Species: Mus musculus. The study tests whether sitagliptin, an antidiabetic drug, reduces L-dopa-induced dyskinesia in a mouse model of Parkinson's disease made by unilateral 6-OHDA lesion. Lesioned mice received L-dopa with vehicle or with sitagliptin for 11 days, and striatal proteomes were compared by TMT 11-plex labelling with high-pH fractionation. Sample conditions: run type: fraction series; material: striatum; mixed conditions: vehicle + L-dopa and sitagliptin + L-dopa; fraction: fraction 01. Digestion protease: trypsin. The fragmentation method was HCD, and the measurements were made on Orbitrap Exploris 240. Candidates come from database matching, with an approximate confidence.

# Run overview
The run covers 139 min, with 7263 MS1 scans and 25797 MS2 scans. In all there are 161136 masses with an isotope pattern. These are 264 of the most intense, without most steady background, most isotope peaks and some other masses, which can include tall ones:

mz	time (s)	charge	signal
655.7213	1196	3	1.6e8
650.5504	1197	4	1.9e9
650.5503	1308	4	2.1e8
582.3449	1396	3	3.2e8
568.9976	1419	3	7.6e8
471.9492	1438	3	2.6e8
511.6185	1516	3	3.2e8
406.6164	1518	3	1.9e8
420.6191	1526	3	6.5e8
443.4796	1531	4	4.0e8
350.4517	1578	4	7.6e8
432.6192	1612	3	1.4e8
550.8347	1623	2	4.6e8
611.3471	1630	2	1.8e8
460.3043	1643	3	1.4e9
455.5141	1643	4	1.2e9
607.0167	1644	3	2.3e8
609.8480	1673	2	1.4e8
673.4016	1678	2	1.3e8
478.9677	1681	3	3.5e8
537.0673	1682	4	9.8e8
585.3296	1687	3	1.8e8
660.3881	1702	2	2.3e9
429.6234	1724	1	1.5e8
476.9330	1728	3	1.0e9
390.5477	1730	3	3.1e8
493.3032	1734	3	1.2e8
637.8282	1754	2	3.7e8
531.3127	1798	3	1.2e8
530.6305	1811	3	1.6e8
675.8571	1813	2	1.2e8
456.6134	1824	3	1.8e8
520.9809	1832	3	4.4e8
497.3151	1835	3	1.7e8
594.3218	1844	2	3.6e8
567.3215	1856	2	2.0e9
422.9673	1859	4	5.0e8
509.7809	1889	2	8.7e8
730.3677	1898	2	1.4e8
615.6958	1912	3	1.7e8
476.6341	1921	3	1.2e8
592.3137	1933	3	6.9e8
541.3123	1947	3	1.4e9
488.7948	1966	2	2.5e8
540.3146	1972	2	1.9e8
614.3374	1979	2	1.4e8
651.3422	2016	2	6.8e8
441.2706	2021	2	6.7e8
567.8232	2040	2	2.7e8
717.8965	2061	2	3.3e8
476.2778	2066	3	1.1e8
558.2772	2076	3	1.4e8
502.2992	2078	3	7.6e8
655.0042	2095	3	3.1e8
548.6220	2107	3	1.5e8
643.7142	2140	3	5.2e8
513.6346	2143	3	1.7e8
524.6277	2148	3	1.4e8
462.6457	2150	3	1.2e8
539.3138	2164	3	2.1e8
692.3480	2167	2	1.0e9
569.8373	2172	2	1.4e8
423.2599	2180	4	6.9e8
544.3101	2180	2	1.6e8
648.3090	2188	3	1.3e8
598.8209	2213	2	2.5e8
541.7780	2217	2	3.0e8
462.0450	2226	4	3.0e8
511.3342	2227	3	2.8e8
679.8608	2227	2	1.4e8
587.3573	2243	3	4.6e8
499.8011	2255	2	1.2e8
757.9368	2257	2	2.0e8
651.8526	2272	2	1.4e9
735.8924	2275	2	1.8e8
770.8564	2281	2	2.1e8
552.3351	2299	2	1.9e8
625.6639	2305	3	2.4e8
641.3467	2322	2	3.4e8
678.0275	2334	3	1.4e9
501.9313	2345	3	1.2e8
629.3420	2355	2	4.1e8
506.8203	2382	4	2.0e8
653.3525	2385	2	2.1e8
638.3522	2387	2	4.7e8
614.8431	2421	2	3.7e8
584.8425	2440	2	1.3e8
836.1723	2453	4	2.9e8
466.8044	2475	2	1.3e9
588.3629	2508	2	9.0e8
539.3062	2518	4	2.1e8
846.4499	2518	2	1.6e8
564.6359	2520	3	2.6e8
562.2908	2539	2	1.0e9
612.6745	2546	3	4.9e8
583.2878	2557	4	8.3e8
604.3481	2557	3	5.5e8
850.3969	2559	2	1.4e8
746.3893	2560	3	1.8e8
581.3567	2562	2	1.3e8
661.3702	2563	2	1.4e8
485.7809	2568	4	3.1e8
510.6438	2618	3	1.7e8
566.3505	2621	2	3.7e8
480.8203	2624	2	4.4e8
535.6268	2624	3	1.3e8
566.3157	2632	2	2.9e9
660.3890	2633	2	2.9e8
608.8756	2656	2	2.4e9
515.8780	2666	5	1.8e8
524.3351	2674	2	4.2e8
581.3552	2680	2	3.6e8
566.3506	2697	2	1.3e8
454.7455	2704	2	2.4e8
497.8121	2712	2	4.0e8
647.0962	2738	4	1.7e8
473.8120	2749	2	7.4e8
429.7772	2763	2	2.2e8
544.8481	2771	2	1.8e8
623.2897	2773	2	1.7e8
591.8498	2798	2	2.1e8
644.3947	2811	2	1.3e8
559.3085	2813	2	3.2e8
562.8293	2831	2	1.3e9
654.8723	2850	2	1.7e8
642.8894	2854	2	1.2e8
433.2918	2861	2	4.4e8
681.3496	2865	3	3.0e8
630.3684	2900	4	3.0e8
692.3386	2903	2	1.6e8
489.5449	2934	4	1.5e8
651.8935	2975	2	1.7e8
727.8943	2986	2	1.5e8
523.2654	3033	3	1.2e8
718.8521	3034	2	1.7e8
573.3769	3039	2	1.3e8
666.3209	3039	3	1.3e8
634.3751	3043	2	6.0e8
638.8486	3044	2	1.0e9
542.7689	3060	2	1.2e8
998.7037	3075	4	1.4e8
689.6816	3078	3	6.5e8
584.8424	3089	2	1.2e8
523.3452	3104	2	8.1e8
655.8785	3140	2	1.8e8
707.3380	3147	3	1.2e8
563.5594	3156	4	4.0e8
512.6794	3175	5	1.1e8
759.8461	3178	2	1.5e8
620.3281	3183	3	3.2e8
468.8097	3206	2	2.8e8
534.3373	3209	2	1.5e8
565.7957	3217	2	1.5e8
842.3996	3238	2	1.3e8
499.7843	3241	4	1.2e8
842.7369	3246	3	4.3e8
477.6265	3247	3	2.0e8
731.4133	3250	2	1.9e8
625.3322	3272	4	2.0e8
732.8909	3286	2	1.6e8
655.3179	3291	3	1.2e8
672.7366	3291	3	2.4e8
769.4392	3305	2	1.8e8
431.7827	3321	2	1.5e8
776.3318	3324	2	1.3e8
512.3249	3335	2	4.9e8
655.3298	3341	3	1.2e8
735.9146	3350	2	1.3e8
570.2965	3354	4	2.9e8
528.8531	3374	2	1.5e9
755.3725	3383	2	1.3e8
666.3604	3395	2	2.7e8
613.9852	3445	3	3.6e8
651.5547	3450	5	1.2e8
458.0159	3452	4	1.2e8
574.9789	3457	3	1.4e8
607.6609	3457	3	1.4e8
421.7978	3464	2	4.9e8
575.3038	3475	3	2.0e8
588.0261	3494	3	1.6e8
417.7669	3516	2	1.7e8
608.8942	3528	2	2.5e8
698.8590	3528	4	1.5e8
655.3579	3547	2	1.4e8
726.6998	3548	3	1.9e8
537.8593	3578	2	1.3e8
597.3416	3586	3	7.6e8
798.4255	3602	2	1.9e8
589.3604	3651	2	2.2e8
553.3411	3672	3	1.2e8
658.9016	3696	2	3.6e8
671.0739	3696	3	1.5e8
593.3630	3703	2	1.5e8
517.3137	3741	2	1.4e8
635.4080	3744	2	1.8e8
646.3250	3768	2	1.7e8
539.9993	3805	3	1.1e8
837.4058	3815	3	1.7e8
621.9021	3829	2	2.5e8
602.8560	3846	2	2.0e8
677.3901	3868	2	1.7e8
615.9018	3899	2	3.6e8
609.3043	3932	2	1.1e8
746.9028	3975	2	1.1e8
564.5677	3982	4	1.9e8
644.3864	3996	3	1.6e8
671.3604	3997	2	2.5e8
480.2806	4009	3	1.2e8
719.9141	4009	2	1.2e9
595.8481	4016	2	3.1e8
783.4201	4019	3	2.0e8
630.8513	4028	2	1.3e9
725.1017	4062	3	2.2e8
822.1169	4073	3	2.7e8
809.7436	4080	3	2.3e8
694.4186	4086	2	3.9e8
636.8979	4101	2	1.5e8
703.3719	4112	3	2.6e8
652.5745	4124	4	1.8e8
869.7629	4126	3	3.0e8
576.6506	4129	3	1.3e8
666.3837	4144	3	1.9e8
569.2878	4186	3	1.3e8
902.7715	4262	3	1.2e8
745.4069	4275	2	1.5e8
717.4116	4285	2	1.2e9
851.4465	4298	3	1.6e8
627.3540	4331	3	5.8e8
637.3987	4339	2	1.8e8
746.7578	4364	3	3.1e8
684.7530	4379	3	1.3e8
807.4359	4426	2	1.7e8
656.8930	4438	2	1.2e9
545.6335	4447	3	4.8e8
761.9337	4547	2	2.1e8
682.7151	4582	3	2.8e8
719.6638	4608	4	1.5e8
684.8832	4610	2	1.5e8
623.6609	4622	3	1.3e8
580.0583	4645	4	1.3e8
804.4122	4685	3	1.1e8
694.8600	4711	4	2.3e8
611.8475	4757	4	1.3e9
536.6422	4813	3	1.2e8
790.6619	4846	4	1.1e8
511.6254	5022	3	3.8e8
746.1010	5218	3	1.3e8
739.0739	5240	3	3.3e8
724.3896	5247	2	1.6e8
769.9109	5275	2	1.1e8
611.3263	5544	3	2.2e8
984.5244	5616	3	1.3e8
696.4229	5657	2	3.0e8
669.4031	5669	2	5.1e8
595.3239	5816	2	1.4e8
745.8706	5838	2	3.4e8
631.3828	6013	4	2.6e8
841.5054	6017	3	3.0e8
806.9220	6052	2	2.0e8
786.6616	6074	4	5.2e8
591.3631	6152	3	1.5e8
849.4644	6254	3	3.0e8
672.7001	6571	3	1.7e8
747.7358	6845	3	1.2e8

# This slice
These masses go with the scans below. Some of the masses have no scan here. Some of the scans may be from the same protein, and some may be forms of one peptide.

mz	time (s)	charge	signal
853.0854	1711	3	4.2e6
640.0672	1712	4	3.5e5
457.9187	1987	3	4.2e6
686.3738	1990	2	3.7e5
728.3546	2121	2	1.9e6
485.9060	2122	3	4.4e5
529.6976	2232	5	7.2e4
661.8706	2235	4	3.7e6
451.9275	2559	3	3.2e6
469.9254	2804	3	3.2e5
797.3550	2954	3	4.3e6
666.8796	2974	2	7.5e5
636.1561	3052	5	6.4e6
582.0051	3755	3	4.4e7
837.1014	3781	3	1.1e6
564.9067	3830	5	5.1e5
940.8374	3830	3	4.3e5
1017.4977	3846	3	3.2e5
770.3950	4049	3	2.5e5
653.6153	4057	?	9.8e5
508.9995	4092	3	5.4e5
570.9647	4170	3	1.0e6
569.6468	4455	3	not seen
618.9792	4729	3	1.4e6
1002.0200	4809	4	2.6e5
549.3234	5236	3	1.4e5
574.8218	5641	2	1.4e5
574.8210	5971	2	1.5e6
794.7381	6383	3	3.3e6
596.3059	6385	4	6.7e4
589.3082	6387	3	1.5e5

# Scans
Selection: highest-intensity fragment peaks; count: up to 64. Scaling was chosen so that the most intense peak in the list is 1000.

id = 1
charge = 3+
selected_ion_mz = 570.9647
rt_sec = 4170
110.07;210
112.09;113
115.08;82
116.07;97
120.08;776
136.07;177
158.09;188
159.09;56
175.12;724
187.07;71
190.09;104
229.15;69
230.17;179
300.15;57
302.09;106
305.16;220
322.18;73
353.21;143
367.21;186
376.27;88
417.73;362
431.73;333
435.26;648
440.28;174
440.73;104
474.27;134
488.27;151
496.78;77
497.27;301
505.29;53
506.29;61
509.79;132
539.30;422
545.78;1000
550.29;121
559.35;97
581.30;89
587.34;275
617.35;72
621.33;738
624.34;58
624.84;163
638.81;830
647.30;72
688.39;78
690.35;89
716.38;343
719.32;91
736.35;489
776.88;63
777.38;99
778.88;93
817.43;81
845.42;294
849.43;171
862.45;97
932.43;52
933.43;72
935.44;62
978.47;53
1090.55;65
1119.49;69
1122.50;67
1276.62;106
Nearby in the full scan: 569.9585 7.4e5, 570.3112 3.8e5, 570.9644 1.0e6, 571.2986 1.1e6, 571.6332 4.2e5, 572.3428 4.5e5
Peak labels: no ion series assigned
Putative peptide: no reliable match

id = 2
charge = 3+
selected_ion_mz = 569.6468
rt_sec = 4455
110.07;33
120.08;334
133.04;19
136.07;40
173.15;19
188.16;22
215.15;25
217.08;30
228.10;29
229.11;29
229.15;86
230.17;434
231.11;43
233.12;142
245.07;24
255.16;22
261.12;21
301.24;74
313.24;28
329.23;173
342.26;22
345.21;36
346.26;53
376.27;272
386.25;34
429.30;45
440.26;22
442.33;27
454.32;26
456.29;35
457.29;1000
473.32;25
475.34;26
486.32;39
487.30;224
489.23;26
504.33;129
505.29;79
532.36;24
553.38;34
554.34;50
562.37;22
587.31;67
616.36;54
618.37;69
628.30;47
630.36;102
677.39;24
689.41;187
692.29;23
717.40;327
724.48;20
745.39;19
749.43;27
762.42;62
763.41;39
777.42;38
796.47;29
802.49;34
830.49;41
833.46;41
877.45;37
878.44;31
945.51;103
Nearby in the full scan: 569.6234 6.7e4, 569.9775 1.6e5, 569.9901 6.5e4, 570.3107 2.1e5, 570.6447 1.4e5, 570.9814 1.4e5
Peak labels: 376.27 = y1; 504.33 = y2; 762.42 = y4; 877.45 = y5; 329.23 = b1; 457.29 = b2; 554.34 = b3; 717.40 = b4; 830.49 = b5; 945.51 = b6; 486.32 = y2-H2O; 487.30 = y2-NH3; 745.39 = y4-NH3; 440.26 = b2-NH3; 301.24 = a1; 429.30 = a2; 689.41 = a4; 802.49 = a5; 229.11 = int. LD; 233.12 = int. PY-CO; 261.12 = int. PY; 489.23 = int. PYLD; 120.08 = immonium F; 136.07 = immonium Y; 230.17 = whole tag
Putative peptide: (+229.16)-VQPYLDE(-18.01)FQK(+229.16) [80%]
From: Apolipoprotein A-I (Apoa1, Q00623), if the peptide is right

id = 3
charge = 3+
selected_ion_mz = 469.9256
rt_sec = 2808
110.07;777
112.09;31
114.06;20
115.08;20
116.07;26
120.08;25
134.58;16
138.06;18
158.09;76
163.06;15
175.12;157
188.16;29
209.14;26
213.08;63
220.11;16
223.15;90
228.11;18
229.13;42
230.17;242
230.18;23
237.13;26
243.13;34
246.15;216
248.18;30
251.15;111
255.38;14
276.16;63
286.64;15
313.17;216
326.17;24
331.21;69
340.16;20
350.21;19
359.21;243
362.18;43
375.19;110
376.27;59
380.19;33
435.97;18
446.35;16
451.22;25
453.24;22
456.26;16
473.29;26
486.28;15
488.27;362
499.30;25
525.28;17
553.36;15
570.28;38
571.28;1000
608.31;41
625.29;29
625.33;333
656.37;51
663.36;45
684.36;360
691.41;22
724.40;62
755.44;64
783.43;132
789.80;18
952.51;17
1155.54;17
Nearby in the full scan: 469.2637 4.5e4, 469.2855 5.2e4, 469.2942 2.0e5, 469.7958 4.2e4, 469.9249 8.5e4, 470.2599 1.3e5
Peak labels: 175.12 = y1; 246.15 = y2; 375.19 = y3; 488.27 = y4; 625.33 = y5; 313.17 = y5 2+; 724.40 = y6; 952.51 = y8; 525.28 = y9 2+; 359.21 = b1; 456.26 = b2; 571.28 = b3; 684.36 = b4; 783.43 = b5; 158.09 = y1-NH3; 229.13 = y2-NH3; 608.31 = y5-NH3; 331.21 = a1; 656.37 = a4; 755.44 = a5; 209.14 = int. VH-CO; 213.08 = int. PD; 223.15 = int. HL-CO; 237.13 = int. VH; 243.13 = int. LE; 251.15 = int. HL; 326.17 = int. PDL; 350.21 = int. LVH; 362.18 = int. HLE-H2O; 380.19 = int. HLE; 451.22 = int. HLEA; 110.07 = immonium H; 112.09 = immonium R-NH3; 230.17 = whole tag
Putative peptide: (+229.16)-EPDLVHLEAR [99%]
From: VPS10 domain-containing receptor SorCS1 (Sorcs1, Q9JLC4)

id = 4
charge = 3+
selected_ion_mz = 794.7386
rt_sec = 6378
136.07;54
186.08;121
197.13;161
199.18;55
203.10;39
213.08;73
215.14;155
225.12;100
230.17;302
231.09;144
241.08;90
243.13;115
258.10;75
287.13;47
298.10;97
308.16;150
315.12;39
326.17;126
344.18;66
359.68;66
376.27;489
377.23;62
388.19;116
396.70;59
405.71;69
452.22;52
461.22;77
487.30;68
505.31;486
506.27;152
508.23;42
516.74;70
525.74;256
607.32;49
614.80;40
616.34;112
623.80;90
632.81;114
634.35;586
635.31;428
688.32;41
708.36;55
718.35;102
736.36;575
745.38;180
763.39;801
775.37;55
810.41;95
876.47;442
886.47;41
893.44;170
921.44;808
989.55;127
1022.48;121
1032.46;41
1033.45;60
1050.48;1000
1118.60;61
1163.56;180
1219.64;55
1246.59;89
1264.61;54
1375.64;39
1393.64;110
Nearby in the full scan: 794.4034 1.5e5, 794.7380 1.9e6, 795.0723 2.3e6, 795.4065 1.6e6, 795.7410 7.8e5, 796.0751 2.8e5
Peak labels: 376.27 = y1; 505.31 = y2; 634.35 = y3; 763.39 = y4; 876.47 = y5; 989.55 = y6; 1118.60 = y7; 1219.64 = y8; 377.23 = b1; 506.27 = b2; 635.31 = b3; 736.36 = b4; 921.44 = b6; 1050.48 = b7; 1163.56 = b8; 1264.61 = b9; 1393.64 = b10; 487.30 = y2-H2O; 616.34 = y3-H2O; 745.38 = y4-H2O; 718.35 = b4-H2O; 775.37 = b5-H2O; 1032.46 = b7-H2O; 1033.45 = b7-NH3; 1246.59 = b9-H2O; 1375.64 = b10-H2O; 607.32 = a3; 708.36 = a4; 893.44 = a6; 1022.48 = a7; 186.08 = int. GQ; 197.13 = int. LT-H2O; 203.10 = int. ET-CO; 213.08 = int. ET-H2O; 215.14 = int. LT; 225.12 = int. EL-H2O; 231.09 = int. ET; 243.13 = int. EL; 258.10 = int. QE; 287.13 = int. TGQ; 315.12 = int. GQE; 326.17 = int. ELT-H2O; 344.18 = int. ELT; 230.17 = whole tag
Putative peptide: (+229.16)-FEETGQELTELLEEEK(+229.16) [99%]
From: ADP-ribosylation factor-like protein 3 (Arl3, Q9WUL7)

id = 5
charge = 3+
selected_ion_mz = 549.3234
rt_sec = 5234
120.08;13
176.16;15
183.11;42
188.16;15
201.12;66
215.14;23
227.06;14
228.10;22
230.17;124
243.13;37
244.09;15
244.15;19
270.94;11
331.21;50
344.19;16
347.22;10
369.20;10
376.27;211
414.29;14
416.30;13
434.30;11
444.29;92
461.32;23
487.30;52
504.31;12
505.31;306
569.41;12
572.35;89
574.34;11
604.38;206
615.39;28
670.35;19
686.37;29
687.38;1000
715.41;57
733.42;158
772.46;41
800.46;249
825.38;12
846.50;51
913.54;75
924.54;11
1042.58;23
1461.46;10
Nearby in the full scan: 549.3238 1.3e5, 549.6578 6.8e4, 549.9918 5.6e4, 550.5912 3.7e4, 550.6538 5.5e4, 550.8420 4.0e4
Peak labels: 376.27 = y1; 505.31 = y2; 604.38 = y3; 733.42 = y4; 846.50 = y5; 331.21 = b1; 444.29 = b2; 572.35 = b3; 687.38 = b4; 800.46 = b5; 913.54 = b6; 1042.58 = b7; 487.30 = y2-H2O; 244.15 = y2-H2O 2+; 715.41 = y4-H2O; 670.35 = b4-NH3; 416.30 = a2; 772.46 = a5; 215.14 = int. LE-CO; 243.13 = int. LE; 244.09 = int. QN(+0.98); 230.17 = whole tag
Putative peptide: (+229.16)-TLQN(+0.98)ILEVEK(+229.16) [99%]
From: Glycolipid transfer protein (Gltp, Q9JL62)

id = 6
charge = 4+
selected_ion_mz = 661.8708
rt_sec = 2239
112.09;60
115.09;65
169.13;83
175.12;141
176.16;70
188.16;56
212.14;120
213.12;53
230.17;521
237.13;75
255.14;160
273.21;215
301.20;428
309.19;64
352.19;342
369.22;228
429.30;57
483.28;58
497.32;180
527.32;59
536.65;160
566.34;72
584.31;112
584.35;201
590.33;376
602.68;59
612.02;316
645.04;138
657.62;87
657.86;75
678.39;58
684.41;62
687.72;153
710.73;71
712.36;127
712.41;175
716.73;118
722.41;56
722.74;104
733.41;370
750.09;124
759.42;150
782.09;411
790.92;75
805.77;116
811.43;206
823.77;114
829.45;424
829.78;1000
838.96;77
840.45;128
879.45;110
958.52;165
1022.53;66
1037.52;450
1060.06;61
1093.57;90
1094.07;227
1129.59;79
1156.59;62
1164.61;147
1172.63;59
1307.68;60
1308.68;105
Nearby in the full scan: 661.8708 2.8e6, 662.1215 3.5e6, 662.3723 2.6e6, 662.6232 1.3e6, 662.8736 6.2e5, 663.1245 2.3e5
Peak labels: 175.12 = y1; 369.22 = y3; 584.31 = y5; 712.36 = y6; 811.43 = y7; 1037.52 = y9; 733.41 = y11 2+; 790.92 = y12 2+; 840.45 = y13 2+; 1172.63 = y19 2+; 782.09 = y19 3+; 301.20 = b1; 497.32 = b3; 584.35 = b4; 712.41 = b5; 483.28 = b7 2+; 590.33 = b9 2+; 536.65 = b11 3+; 612.02 = b13 3+; 645.04 = b14 3+; 687.72 = b15 3+; 716.73 = b16 3+; 759.42 = b17 3+; 255.14 = y2-NH3; 352.19 = y3-NH3; 958.52 = y15-NH3 2+; 566.34 = b4-H2O; 273.21 = a1; 684.41 = a5; 657.62 = p-NH3 4+; 429.30 = int. AK(+229.16); 112.09 = immonium R-NH3; 230.17 = whole tag; 657.86 = p-NH3 4+ M+1
Putative peptide: (+229.16)-APVSQPRVDAK(+229.16)PEVQSQPPR [99%]
From: Ras GTPase-activating protein-binding protein 2 (G3bp2, P97379)

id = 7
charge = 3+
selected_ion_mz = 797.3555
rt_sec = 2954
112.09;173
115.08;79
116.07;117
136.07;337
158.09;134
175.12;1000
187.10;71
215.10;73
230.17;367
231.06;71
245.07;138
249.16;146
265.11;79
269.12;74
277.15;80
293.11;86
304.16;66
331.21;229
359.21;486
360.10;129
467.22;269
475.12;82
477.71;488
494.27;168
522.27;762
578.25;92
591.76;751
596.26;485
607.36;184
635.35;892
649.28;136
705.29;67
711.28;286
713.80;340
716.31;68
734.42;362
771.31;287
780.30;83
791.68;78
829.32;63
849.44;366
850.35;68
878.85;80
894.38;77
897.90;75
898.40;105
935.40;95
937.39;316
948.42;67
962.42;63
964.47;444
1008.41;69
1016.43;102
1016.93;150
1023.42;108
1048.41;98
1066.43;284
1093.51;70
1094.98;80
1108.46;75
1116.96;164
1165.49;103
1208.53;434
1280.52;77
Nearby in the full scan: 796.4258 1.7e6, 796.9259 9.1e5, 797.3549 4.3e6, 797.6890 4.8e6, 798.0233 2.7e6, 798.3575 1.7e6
Peak labels: 175.12 = y1; 304.16 = y2; 467.22 = y3; 596.26 = y4; 711.28 = y5; 477.71 = y7 2+; 591.76 = y9 2+; 649.28 = y10 2+; 713.80 = y11 2+; 771.31 = y12 2+; 1016.43 = y16 2+; 359.21 = b1; 522.27 = b2; 635.35 = b3; 734.42 = b4; 849.44 = b5; 964.47 = b6; 1093.51 = b7; 1208.53 = b8; 897.90 = b13 2+; 962.42 = b14 2+; 158.09 = y1-NH3; 578.25 = y4-H2O; 850.35 = y6-NH3; 937.39 = y7-NH3; 1066.43 = y8-NH3; 1165.49 = y9-NH3; 1280.52 = y10-NH3; 331.21 = a1; 494.27 = a2; 607.36 = a3; 791.68 = p-NH3 3+; 187.10 = int. VD-CO; 215.10 = int. VD; 231.06 = int. DD; 245.07 = int. DE; 249.16 = int. YI-CO; 265.11 = int. EY-CO; 277.15 = int. YI; 293.11 = int. EY; 360.10 = int. DDE; 475.12 = int. DDED; 112.09 = immonium R-NH3; 136.07 = immonium Y; 230.17 = whole tag; 898.40 = b13 2+ M+1; 1016.93 = y16 2+ M+1
Putative peptide: (+229.16)-EYIVDDEDVESRDEYER [99%]
From: Regulating synaptic membrane exocytosis protein 2 (Rims2, Q9EQZ7)

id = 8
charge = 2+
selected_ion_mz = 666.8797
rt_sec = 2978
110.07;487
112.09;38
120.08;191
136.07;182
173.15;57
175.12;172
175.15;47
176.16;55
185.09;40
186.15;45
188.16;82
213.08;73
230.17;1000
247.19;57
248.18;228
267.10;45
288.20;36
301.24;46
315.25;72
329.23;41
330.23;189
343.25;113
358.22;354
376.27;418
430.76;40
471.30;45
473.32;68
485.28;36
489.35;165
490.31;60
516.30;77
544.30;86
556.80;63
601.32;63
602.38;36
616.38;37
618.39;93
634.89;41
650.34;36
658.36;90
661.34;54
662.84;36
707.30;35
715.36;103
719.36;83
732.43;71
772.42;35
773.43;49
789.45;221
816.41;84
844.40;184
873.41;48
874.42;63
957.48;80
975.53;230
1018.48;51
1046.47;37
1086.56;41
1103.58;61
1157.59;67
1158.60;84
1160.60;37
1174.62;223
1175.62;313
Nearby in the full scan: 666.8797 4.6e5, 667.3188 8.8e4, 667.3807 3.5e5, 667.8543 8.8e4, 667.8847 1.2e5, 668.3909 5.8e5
Peak labels: 376.27 = y1; 489.35 = y2; 618.39 = y3; 732.43 = y4; 789.45 = y5; 975.53 = y6; 358.22 = b1; 544.30 = b2; 601.32 = b3; 715.36 = b4; 844.40 = b5; 957.48 = b6; 772.42 = y5-NH3; 330.23 = a1; 516.30 = a2; 816.41 = a5; 658.36 = p-NH3 2+; 230.17 = whole tag
Putative peptide: (+229.16)-QWGNELK(+229.16) [99%]
From: TBC1 domain family member 2B (Tbc1d2b, Q3U0J8)

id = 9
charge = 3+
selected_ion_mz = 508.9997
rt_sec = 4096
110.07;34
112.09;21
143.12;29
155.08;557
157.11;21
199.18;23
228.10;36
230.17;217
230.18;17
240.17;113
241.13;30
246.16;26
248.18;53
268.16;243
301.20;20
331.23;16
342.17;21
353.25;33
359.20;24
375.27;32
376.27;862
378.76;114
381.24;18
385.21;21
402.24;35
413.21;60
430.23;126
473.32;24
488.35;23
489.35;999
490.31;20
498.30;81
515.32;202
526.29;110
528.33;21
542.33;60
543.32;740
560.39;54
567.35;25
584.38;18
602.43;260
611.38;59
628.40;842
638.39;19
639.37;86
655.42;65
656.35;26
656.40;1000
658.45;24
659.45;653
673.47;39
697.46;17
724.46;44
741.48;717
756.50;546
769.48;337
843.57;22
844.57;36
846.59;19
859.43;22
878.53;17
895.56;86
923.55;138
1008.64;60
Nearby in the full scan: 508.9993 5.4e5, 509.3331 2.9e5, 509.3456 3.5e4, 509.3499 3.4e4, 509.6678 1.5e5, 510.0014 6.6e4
Peak labels: 376.27 = y1; 489.35 = y2; 602.43 = y3; 659.45 = y4; 756.50 = y5; 378.76 = y5 2+; 359.20 = b3; 430.23 = b4; 543.32 = b5; 656.40 = b6; 769.48 = b7; 923.55 = b9; 241.13 = b2-NH3; 342.17 = b3-NH3; 413.21 = b4-NH3; 526.29 = b5-NH3; 638.39 = b6-H2O; 639.37 = b6-NH3; 402.24 = a4; 515.32 = a5; 628.40 = a6; 741.48 = a7; 895.56 = a9; 155.08 = int. PG; 268.16 = int. LPG; 381.24 = int. LLPG; 112.09 = immonium R-NH3; 230.17 = whole tag
Putative peptide: RTTALLLPGIIK(+229.16) [99%]
From: Guanylate cyclase soluble subunit alpha-1 (Gucy1a1, Q9ERL9)

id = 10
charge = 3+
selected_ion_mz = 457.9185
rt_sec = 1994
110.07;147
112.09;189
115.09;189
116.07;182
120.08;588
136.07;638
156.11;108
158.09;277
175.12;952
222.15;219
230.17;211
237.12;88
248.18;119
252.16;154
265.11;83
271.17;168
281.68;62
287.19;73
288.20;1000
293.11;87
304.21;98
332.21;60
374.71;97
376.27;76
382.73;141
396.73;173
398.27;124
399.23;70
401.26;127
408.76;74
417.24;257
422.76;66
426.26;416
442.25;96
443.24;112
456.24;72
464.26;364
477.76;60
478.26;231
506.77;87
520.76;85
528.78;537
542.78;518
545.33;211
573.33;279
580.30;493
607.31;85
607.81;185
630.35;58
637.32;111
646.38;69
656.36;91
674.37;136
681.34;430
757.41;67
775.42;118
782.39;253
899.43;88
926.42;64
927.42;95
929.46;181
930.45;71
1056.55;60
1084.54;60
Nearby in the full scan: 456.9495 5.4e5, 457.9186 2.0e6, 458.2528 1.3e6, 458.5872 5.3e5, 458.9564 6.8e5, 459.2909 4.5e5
Peak labels: 175.12 = y1; 288.20 = y2; 417.24 = y3; 580.30 = y4; 681.34 = y5; 782.39 = y6; 929.46 = y7; 287.19 = b1; 222.15 = b2 2+; 396.73 = b5 2+; 478.26 = b6 2+; 1084.54 = b7; 542.78 = b7 2+; 158.09 = y1-NH3; 271.17 = y2-NH3; 399.23 = y3-H2O; 426.26 = b2-NH3; 573.33 = b3-NH3; 674.37 = b4-NH3; 775.42 = b5-NH3; 1056.55 = a7; 237.12 = int. TY-CO; 265.11 = int. TY; 293.11 = int. YE; 112.09 = immonium R-NH3; 120.08 = immonium F; 136.07 = immonium Y; 230.17 = whole tag
Putative peptide: (+229.16)-GRFTTYEIR [99%]
From: Sorting nexin-3 (Snx3, O70492)

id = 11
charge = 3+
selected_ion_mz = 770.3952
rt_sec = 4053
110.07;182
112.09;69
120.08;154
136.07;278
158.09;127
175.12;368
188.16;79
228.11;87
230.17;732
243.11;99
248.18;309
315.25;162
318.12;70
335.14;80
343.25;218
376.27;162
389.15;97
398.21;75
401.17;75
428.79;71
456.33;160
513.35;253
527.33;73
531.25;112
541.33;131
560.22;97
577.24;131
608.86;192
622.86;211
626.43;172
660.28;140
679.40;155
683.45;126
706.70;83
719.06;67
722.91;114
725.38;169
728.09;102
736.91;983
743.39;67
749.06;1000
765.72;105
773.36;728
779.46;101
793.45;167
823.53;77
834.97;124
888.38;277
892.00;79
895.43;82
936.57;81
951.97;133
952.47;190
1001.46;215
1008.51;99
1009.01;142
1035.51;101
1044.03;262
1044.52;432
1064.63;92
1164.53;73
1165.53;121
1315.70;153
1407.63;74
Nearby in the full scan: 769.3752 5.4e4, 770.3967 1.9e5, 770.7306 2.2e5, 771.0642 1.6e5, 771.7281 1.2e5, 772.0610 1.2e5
Peak labels: 175.12 = y1; 335.14 = y2; 577.24 = y4; 343.25 = b1; 456.33 = b2; 513.35 = b3; 626.43 = b4; 683.45 = b5; 541.33 = b8 2+; 622.86 = b9 2+; 679.40 = b10 2+; 736.91 = b11 2+; 793.45 = b12 2+; 158.09 = y1-NH3; 318.12 = y2-NH3; 560.22 = y4-NH3; 660.28 = y5-CH4SO; 773.36 = y6-CH4SO; 888.38 = y7-CH4SO; 1001.46 = y8-CH4SO; 1164.53 = y9-CH4SO; 936.57 = b7-NH3; 1064.63 = b8-NH3; 315.25 = a1; 749.06 = p-CH4SO 3+; 112.09 = immonium R-NH3; 136.07 = immonium Y; 230.17 = whole tag
Putative peptide: (+229.16)-LLGIGRNQYIDLM(+15.99)NQC(+57.02)R [99%]
From: Protein FAM91A1 (Fam91a1, Q3UVG3)

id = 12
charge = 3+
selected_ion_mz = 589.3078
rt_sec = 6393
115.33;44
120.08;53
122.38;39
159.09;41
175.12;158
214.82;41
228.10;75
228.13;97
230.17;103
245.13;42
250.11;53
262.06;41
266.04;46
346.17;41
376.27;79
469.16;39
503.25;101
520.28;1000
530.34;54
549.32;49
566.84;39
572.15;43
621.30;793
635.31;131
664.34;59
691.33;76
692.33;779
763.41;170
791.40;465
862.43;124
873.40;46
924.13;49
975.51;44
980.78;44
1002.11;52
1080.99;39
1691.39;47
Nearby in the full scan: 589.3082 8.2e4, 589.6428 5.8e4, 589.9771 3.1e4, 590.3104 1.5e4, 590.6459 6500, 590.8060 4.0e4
Peak labels: 175.12 = y1; 520.28 = y4; 635.31 = y5; 862.43 = y7; 975.51 = y8; 621.30 = b3; 692.33 = b4; 791.40 = b5; 503.25 = y4-NH3; 664.34 = a4; 763.41 = a5; 228.13 = int. IN; 245.13 = int. PF; 346.17 = int. PFT; 120.08 = immonium F; 230.17 = whole tag
Putative peptide: (+229.16)-FEDAVINLDPFTR [99%]
From: Vacuolar protein sorting 13D (Vps13d, B1ART2)

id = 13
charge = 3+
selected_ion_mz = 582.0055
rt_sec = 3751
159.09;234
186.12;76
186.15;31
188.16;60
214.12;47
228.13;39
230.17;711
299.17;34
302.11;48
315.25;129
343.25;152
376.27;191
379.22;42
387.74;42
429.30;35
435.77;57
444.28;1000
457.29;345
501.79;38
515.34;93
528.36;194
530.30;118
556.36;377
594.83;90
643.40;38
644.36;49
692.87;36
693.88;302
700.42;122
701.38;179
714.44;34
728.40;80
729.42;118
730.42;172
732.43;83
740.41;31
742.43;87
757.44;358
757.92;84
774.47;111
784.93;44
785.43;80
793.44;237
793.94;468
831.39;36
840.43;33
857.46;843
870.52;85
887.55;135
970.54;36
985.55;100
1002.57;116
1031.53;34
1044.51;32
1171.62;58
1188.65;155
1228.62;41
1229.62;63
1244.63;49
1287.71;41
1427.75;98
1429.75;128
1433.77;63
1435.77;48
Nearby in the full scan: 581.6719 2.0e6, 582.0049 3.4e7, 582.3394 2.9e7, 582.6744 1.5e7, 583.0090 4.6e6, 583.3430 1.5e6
Peak labels: 376.27 = y1; 774.47 = y5; 387.74 = y5 2+; 887.55 = y6; 444.28 = y6 2+; 1002.57 = y7; 501.79 = y7 2+; 1188.65 = y8; 594.83 = y8 2+; 1287.71 = y9; 644.36 = y9 2+; 701.38 = y10 2+; 343.25 = b1; 457.29 = b2; 556.36 = b3; 742.43 = b4; 857.46 = b5; 970.54 = b6; 515.34 = y2-NH3; 643.40 = y3-NH3; 700.42 = y4-NH3; 757.44 = y5-NH3; 379.22 = y5-NH3 2+; 870.52 = y6-NH3; 435.77 = y6-NH3 2+; 985.55 = y7-NH3; 1171.62 = y8-NH3; 692.87 = y10-NH3 2+; 840.43 = b5-NH3; 315.25 = a1; 429.30 = a2; 528.36 = a3; 714.44 = a4; 186.12 = int. NV-CO; 214.12 = int. NV; 228.13 = int. IGG; 302.11 = int. WD; 159.09 = immonium W; 230.17 = whole tag
Putative peptide: (+229.16)-LNVWDIGGQRK(+229.16) [99%]
From: ADP-ribosylation factor-like protein 3 (Arl3, Q9WUL7)

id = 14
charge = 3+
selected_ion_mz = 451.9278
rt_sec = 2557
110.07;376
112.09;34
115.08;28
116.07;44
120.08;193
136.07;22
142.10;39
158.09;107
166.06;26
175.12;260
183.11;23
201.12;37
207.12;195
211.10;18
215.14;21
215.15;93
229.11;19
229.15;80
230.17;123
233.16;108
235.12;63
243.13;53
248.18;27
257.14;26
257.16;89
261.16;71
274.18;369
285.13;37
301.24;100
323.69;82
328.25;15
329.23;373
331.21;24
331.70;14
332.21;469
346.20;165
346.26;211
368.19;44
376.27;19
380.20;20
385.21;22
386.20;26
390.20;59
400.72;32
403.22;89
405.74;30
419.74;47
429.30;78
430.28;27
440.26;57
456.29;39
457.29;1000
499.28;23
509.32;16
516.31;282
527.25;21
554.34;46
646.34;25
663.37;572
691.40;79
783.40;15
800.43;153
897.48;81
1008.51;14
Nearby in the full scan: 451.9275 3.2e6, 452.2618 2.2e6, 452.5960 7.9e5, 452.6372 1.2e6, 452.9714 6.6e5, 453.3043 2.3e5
Peak labels: 175.12 = y1; 274.18 = y2; 403.22 = y3; 516.31 = y4; 663.37 = y5; 800.43 = y6; 400.72 = y6 2+; 897.48 = y7; 329.23 = b1; 457.29 = b2; 554.34 = b3; 691.40 = b4; 346.20 = b4 2+; 419.74 = b5 2+; 158.09 = y1-NH3; 257.16 = y2-NH3; 385.21 = y3-H2O; 386.20 = y3-NH3; 499.28 = y4-NH3; 646.34 = y5-NH3; 783.40 = y6-NH3; 1008.51 = y8-NH3; 440.26 = b2-NH3; 301.24 = a1; 429.30 = a2; 201.12 = int. EV-CO; 207.12 = int. PH-CO; 211.10 = int. EV-H2O; 215.14 = int. IE-CO; 229.11 = int. EV; 233.16 = int. FI-CO; 235.12 = int. PH; 243.13 = int. IE; 257.14 = int. HF-CO; 261.16 = int. FI; 285.13 = int. HF; 390.20 = int. FIE; 527.25 = int. HFIE; 110.07 = immonium H; 112.09 = immonium R-NH3; 120.08 = immonium F; 230.17 = whole tag
Putative peptide: (+229.16)-VQPHFIEVR [99%]
From: Protocadherin alpha C2 (Pcdhac2, Q91Y09)

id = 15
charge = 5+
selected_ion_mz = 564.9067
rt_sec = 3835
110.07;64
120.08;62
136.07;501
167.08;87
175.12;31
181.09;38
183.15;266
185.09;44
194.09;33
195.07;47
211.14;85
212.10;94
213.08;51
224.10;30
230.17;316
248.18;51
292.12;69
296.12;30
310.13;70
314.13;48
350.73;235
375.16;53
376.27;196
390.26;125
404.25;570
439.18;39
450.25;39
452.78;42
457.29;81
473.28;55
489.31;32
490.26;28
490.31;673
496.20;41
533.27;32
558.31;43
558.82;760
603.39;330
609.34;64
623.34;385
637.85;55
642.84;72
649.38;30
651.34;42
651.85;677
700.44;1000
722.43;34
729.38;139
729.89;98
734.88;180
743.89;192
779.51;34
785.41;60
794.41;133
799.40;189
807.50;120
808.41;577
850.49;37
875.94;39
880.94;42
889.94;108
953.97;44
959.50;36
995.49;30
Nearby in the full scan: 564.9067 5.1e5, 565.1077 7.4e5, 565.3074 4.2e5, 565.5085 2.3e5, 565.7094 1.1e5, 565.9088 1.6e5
Peak labels: 376.27 = y1; 490.31 = y2; 603.39 = y3; 700.44 = y4; 350.73 = y4 2+; 450.25 = b2; 807.50 = b3; 404.25 = b3 2+; 452.78 = b4 2+; 558.82 = b6 2+; 623.34 = b7 2+; 651.85 = b8 2+; 743.89 = b10 2+; 808.41 = b11 2+; 889.94 = b12 2+; 953.97 = b13 2+; 473.28 = y2-NH3; 642.84 = b8-H2O 2+; 734.88 = b10-H2O 2+; 799.40 = b11-H2O 2+; 880.94 = b12-H2O 2+; 995.49 = b14-H2O 2+; 779.51 = a3; 167.08 = int. PS-H2O; 183.15 = int. IP-CO; 185.09 = int. PS; 211.14 = int. IP; 213.08 = int. PD; 292.12 = int. YQ; 296.12 = int. PSE-H2O; 310.13 = int. PPD; 314.13 = int. PSE; 439.18 = int. PPDE; 496.20 = int. PPDEG; 136.07 = immonium Y; 230.17 = whole tag
Putative peptide: (+229.16)-GYK(+229.16)PPDEGPSEYQTIPLNK(+229.16) [99%]
From: COP9 signalosome complex subunit 5 (Cops5, O35864)

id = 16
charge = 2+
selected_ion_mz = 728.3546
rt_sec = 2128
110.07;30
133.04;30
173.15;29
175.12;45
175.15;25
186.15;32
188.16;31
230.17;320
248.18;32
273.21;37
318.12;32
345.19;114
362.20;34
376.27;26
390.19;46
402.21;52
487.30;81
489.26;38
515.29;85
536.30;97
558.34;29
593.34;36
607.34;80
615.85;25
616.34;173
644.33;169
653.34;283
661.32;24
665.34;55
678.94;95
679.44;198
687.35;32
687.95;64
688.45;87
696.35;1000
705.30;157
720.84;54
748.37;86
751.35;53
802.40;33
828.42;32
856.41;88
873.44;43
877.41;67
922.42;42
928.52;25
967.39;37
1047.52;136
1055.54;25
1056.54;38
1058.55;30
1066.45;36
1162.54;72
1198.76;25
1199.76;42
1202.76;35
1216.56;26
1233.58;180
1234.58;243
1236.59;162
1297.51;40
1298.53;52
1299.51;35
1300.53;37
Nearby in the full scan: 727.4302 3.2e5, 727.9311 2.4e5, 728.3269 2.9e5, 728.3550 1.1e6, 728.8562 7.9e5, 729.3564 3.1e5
Peak labels: 536.30 = y2; 665.34 = y3; 345.19 = b1; 402.21 = b2; 515.29 = b3; 644.33 = b4; 748.37 = y4-CH4SO; 877.41 = y5-CH4SO; 1047.52 = y7-CH4SO; 856.41 = b6-CH4SO; 487.30 = a3; 616.34 = a4; 696.35 = p-CH4SO 2+; 133.04 = immonium C(cam); 230.17 = whole tag
Putative peptide: (+229.16)-DGLEM(+15.99)EK(+229.16)C(+57.02) [90%]
From: Translationally-controlled tumor protein (Tpt1, P63028)

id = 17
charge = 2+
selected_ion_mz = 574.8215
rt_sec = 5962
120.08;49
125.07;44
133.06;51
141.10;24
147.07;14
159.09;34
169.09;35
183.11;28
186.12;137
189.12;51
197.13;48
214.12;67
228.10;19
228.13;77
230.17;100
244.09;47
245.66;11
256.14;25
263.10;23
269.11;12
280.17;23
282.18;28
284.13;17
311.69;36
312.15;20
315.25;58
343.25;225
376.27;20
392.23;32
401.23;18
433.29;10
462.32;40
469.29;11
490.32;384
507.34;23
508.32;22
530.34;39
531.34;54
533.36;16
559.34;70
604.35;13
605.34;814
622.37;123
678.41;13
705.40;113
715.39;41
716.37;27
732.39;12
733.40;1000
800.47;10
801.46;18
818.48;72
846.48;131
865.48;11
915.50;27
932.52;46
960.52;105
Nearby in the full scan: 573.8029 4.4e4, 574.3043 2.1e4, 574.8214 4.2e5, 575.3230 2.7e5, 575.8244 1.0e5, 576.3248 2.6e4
Peak labels: 189.12 = y2; 343.25 = b1; 490.32 = b2; 605.34 = b3; 733.40 = b4; 846.48 = b5; 960.52 = b6; 715.39 = b4-H2O; 716.37 = b4-NH3; 315.25 = a1; 462.32 = a2; 705.40 = a4; 818.48 = a5; 932.52 = a6; 186.12 = int. NV-CO; 214.12 = int. NV; 228.13 = int. IN; 244.09 = int. N(+0.98)Q; 263.10 = int. FN(+0.98); 120.08 = immonium F; 230.17 = whole tag
Putative peptide: (+229.16)-LFN(+0.98)QINVA [95%]
From: COP9 signalosome complex subunit 5 (Cops5, O35864)

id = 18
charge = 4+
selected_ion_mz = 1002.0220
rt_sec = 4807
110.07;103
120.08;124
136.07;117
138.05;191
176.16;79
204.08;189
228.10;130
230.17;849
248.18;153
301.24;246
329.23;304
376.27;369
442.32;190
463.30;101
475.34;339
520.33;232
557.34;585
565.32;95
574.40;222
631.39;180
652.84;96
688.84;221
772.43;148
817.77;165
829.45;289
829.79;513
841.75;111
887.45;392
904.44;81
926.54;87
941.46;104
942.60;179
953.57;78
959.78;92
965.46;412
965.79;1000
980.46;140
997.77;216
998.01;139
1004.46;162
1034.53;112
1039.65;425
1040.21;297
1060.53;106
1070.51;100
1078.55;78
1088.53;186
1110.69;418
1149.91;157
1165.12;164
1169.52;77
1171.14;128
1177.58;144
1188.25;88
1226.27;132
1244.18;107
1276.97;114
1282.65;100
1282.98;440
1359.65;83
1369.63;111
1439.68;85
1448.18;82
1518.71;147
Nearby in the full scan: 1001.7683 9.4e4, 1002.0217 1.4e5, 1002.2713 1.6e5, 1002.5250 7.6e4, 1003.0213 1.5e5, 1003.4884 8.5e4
Peak labels: 376.27 = y1; 475.34 = y2; 574.40 = y3; 942.60 = y7; 1039.65 = y8; 520.33 = y8 2+; 1110.69 = y9; 829.45 = y20 3+; 1149.91 = y29 3+; 1188.25 = y30 3+; 329.23 = b1; 442.32 = b2; 557.34 = b3; 772.43 = b5; 887.45 = b6; 1088.53 = b8; 1518.71 = b12; 965.46 = b23 3+; 1171.14 = y19-NH3 2+; 1070.51 = b8-H2O; 301.24 = a1; 1060.53 = a8; 565.32 = int. PPGTLV; 120.08 = immonium F; 136.07 = immonium Y; 230.17 = whole tag; 829.79 = y20 3+ M+1; 965.79 = b23 3+ M+1
Putative peptide: (+229.16)-VLDTNDNSPAFDQSTYRVQLREDAPPGTLVVK(+229.16) as its M+1 isotope [65%]; alternatively (+229.16)-VLDTNDNSPAFDQSTYRVQ(+0.98)LREDAPPGTLVVK(+229.16) [15%]; alternatively (+229.16)-VLDTNDNSPAFDQ(+0.98)STYRVQLREDAPPGTLVVK(+229.16) [5%]
From: Protocadherin alpha C2 (Pcdhac2, Q91Y09)

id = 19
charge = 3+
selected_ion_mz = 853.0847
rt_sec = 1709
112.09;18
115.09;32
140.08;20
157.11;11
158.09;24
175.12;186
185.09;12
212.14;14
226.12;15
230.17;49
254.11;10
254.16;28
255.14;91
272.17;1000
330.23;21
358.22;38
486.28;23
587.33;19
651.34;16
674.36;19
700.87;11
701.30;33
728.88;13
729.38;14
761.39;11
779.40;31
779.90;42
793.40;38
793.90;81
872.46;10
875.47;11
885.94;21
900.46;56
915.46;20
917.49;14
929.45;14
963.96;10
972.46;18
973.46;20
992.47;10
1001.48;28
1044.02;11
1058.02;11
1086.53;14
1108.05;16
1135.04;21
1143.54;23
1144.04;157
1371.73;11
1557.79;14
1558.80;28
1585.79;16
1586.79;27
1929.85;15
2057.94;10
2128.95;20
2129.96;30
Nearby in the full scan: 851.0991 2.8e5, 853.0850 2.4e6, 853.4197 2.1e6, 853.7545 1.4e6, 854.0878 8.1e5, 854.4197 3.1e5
Peak labels: 175.12 = y1; 272.17 = y2; 972.46 = y10; 358.22 = b1; 486.28 = b2; 587.33 = b3; 674.36 = b4; 761.39 = b5; 917.49 = b6; 728.88 = b12 2+; 1585.79 = b13; 793.40 = b13 2+; 1143.54 = b21 2+; 157.11 = y1-H2O; 158.09 = y1-NH3; 254.16 = y2-H2O; 255.14 = y2-NH3; 900.46 = b6-NH3; 963.96 = b17-NH3 2+; 992.47 = b18-NH3 2+; 1135.04 = b21-NH3 2+; 330.23 = a1; 1557.79 = a13; 185.09 = int. PS; 226.12 = int. PQ; 112.09 = immonium R-NH3; 230.17 = whole tag; 729.38 = b12 2+ M+1; 973.46 = y10 M+1; 1586.79 = b13 M+1
Putative peptide: (+229.16)-QQTSSRPQASVGEPSSSGLGDPR [90%]
From: Zinc finger CCCH domain-containing protein 4 (Zc3h4, Q6ZPZ3)

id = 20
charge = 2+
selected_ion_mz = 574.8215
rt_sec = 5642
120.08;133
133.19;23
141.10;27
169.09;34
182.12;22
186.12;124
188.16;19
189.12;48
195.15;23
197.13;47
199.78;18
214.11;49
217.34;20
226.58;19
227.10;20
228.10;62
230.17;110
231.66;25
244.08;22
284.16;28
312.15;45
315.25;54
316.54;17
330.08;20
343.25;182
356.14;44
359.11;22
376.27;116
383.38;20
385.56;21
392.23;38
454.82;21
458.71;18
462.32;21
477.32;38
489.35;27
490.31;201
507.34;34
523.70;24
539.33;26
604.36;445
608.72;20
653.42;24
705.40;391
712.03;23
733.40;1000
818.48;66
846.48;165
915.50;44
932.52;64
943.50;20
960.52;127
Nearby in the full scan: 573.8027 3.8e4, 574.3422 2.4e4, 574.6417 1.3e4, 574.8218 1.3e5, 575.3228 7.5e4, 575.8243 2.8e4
Same precursor as scan 17, but 5 min earlier. A modification may sit on another residue here, which would move the fragments between the two sites. Recurring here: that scan's b1, b2, b4, b5, b6 and y2.
Peak labels: 189.12 = y2; 343.25 = b1; 490.31 = b2; 604.36 = b3; 733.40 = b4; 846.48 = b5; 960.52 = b6; 943.50 = b6-NH3; 315.25 = a1; 462.32 = a2; 705.40 = a4; 818.48 = a5; 932.52 = a6; 186.12 = int. NV-CO; 214.11 = int. NV; 120.08 = immonium F; 230.17 = whole tag
Putative peptide: (+229.16)-LFNQ(+0.98)INVA [98%]
From: COP9 signalosome complex subunit 5 (Cops5, O35864)

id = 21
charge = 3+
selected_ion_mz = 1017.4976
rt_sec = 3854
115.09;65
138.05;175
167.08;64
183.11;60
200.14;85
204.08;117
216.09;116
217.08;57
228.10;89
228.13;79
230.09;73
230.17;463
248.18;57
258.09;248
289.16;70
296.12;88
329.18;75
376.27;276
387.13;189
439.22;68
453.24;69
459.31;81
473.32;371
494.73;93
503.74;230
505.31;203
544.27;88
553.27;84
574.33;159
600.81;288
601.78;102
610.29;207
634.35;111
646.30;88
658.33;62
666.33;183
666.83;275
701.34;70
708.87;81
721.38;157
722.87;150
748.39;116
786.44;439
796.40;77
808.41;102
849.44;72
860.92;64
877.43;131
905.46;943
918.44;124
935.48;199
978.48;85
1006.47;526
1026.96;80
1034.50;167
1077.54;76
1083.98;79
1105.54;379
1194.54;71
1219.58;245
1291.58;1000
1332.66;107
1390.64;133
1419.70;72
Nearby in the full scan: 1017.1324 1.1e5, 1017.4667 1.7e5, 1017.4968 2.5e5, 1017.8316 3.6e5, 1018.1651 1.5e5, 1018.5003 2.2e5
Peak labels: 376.27 = y1; 505.31 = y2; 634.35 = y3; 721.38 = y4; 808.41 = y5; 905.46 = y6; 453.24 = y6 2+; 1034.50 = y7; 1194.54 = y8; 1291.58 = y9; 646.30 = y9 2+; 1390.64 = y10; 459.31 = b2; 574.33 = b3; 748.39 = b5; 877.43 = b6; 439.22 = b6 2+; 1006.47 = b7; 503.74 = b7 2+; 1105.54 = b8; 553.27 = b8 2+; 1219.58 = b9; 610.29 = b9 2+; 1332.66 = b10; 666.83 = b10 2+; 1419.70 = b11; 494.73 = b7-H2O 2+; 544.27 = b8-H2O 2+; 601.78 = b9-NH3 2+; 658.33 = b10-NH3 2+; 701.34 = b11-H2O 2+; 849.44 = a6; 978.48 = a7; 1077.54 = a8; 200.14 = int. NL-CO; 216.09 = int. SQ; 217.08 = int. SE; 228.13 = int. NL; 230.09 = int. PC(+57.02)-CO; 258.09 = int. PC(+57.02); 329.18 = int. LSQ; 387.13 = int. PC(+57.02)E; 230.17 = whole tag
Putative peptide: TK(+229.16)DSSEEVNLSQIVPC(+57.02)EPSSEEK(+229.16) [98%]
From: Spartin (Spart, Q8R1X6)

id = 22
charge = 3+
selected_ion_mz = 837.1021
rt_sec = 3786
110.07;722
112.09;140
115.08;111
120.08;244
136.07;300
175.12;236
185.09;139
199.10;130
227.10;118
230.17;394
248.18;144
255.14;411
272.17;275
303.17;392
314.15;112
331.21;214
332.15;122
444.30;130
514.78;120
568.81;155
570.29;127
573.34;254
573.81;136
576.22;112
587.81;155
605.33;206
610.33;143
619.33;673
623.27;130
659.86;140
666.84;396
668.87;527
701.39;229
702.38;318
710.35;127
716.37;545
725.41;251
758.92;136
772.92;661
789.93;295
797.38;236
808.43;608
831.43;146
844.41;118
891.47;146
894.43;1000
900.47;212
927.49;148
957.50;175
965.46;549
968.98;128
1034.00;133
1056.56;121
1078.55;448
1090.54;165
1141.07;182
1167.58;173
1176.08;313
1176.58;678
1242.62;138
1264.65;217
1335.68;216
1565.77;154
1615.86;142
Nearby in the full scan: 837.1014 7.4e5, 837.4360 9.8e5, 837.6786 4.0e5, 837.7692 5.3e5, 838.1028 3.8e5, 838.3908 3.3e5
Peak labels: 175.12 = y1; 272.17 = y2; 710.35 = y5; 797.38 = y6; 894.43 = y7; 965.46 = y8; 1078.55 = y9; 1264.65 = y11; 1335.68 = y12; 1565.77 = y14; 968.98 = y17 2+; 331.21 = b1; 444.30 = b2; 573.34 = b3; 701.39 = b4; 587.81 = b8 2+; 666.84 = b10 2+; 716.37 = b11 2+; 772.92 = b12 2+; 1615.86 = b13; 808.43 = b13 2+; 900.47 = b15 2+; 255.14 = y2-NH3; 927.49 = b6-NH3; 514.78 = b7-NH3 2+; 891.47 = b15-H2O 2+; 831.43 = p-NH3 3+; 185.09 = int. PS; 314.15 = int. PSF-H2O; 332.15 = int. PSF; 623.27 = int. PSFYQ; 112.09 = immonium R-NH3; 120.08 = immonium F; 136.07 = immonium Y; 230.17 = whole tag
Putative peptide: (+229.16)-TIEQSRTEASVLAPSFYQPR [99%]
From: Unconventional myosin-IXa (Myo9a, Q8C170)

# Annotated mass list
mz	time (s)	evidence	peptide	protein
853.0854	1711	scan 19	(+229.16)-QQTSSRPQASVGEPSSSGLGDPR	Zc3h4
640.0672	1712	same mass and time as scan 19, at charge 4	(+229.16)-QQTSSRPQASVGEPSSSGLGDPR	Zc3h4
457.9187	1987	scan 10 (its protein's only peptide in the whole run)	(+229.16)-GRFTTYEIR	Snx3 (rests on one peptide)
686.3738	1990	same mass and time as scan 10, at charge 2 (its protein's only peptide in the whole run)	(+229.16)-GRFTTYEIR	Snx3 (rests on one peptide)
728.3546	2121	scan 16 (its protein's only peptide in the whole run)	(+229.16)-DGLEM(+15.99)EK(+229.16)C(+57.02)	Tpt1 (rests on one peptide)
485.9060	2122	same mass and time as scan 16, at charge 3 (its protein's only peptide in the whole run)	(+229.16)-DGLEM(+15.99)EK(+229.16)C(+57.02)	Tpt1 (rests on one peptide)
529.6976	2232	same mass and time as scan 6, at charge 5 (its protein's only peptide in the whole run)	(+229.16)-APVSQPRVDAK(+229.16)PEVQSQPPR	G3bp2 (rests on one peptide)
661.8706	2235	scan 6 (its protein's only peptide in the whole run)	(+229.16)-APVSQPRVDAK(+229.16)PEVQSQPPR	G3bp2 (rests on one peptide)
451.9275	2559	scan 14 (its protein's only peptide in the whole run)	(+229.16)-VQPHFIEVR	Pcdhac2 (rests on one peptide)
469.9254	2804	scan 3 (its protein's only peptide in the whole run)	(+229.16)-EPDLVHLEAR	Sorcs1 (rests on one peptide)
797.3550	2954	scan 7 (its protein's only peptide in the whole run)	(+229.16)-EYIVDDEDVESRDEYER	Rims2 (rests on one peptide)
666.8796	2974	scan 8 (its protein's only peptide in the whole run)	(+229.16)-QWGNELK(+229.16)	Tbc1d2b (rests on one peptide)
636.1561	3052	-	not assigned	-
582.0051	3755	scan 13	(+229.16)-LNVWDIGGQRK(+229.16)	Arl3
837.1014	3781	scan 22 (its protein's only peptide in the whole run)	(+229.16)-TIEQSRTEASVLAPSFYQPR	Myo9a (rests on one peptide)
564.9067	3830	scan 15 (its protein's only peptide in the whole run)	(+229.16)-GYK(+229.16)PPDEGPSEYQTIPLNK(+229.16)	Cops5 (rests on one peptide)
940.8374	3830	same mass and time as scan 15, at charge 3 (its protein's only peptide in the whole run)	(+229.16)-GYK(+229.16)PPDEGPSEYQTIPLNK(+229.16)	Cops5 (rests on one peptide)
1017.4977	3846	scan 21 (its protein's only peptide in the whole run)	TK(+229.16)DSSEEVNLSQIVPC(+57.02)EPSSEEK(+229.16)	Spart (rests on one peptide)
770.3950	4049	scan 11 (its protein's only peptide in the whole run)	(+229.16)-LLGIGRNQYIDLM(+15.99)NQC(+57.02)R	Fam91a1 (rests on one peptide)
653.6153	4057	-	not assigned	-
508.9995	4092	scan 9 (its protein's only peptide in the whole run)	RTTALLLPGIIK(+229.16)	Gucy1a1 (rests on one peptide)
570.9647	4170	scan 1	not assigned	-
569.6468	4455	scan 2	(+229.16)-VQPYLDE(-18.01)FQK(+229.16) (uncertain)	Apoa1, if the peptide is right
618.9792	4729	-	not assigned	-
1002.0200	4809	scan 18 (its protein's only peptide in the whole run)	(+229.16)-VLDTNDNSPAFDQSTYRVQLREDAPPGTLVVK(+229.16) as its M+1 isotope (uncertain)	Pcdhac2 (rests on one peptide)
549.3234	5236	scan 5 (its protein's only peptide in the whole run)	(+229.16)-TLQN(+0.98)ILEVEK(+229.16)	Gltp (rests on one peptide)
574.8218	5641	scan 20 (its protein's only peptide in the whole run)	(+229.16)-LFNQ(+0.98)INVA	Cops5 (rests on one peptide)
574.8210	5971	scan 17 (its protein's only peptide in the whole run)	(+229.16)-LFN(+0.98)QINVA	Cops5 (rests on one peptide)
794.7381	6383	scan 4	(+229.16)-FEETGQELTELLEEEK(+229.16)	Arl3
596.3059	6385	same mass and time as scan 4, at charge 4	(+229.16)-FEETGQELTELLEEEK(+229.16)	Arl3
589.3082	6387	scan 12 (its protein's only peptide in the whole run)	(+229.16)-FEDAVINLDPFTR	Vps13d (rests on one peptide)

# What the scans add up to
- Scans 4 and 13: 2 peptides of ADP-ribosylation factor-like protein 3 (Arl3, Q9WUL7). These scans cover residues 63-73 and 100-115 of its 182 residues.
- Scans 14 and 18: 2 peptides of Protocadherin alpha C2 (Pcdhac2, Q91Y09). These scans cover residues 246-277 and 773-781 of its 1006 residues.
- Scans 15, 17 and 20: 2 peptides of COP9 signalosome complex subunit 5 (Cops5, O35864). These scans cover residues 192-210 and 327-334 of its 334 residues.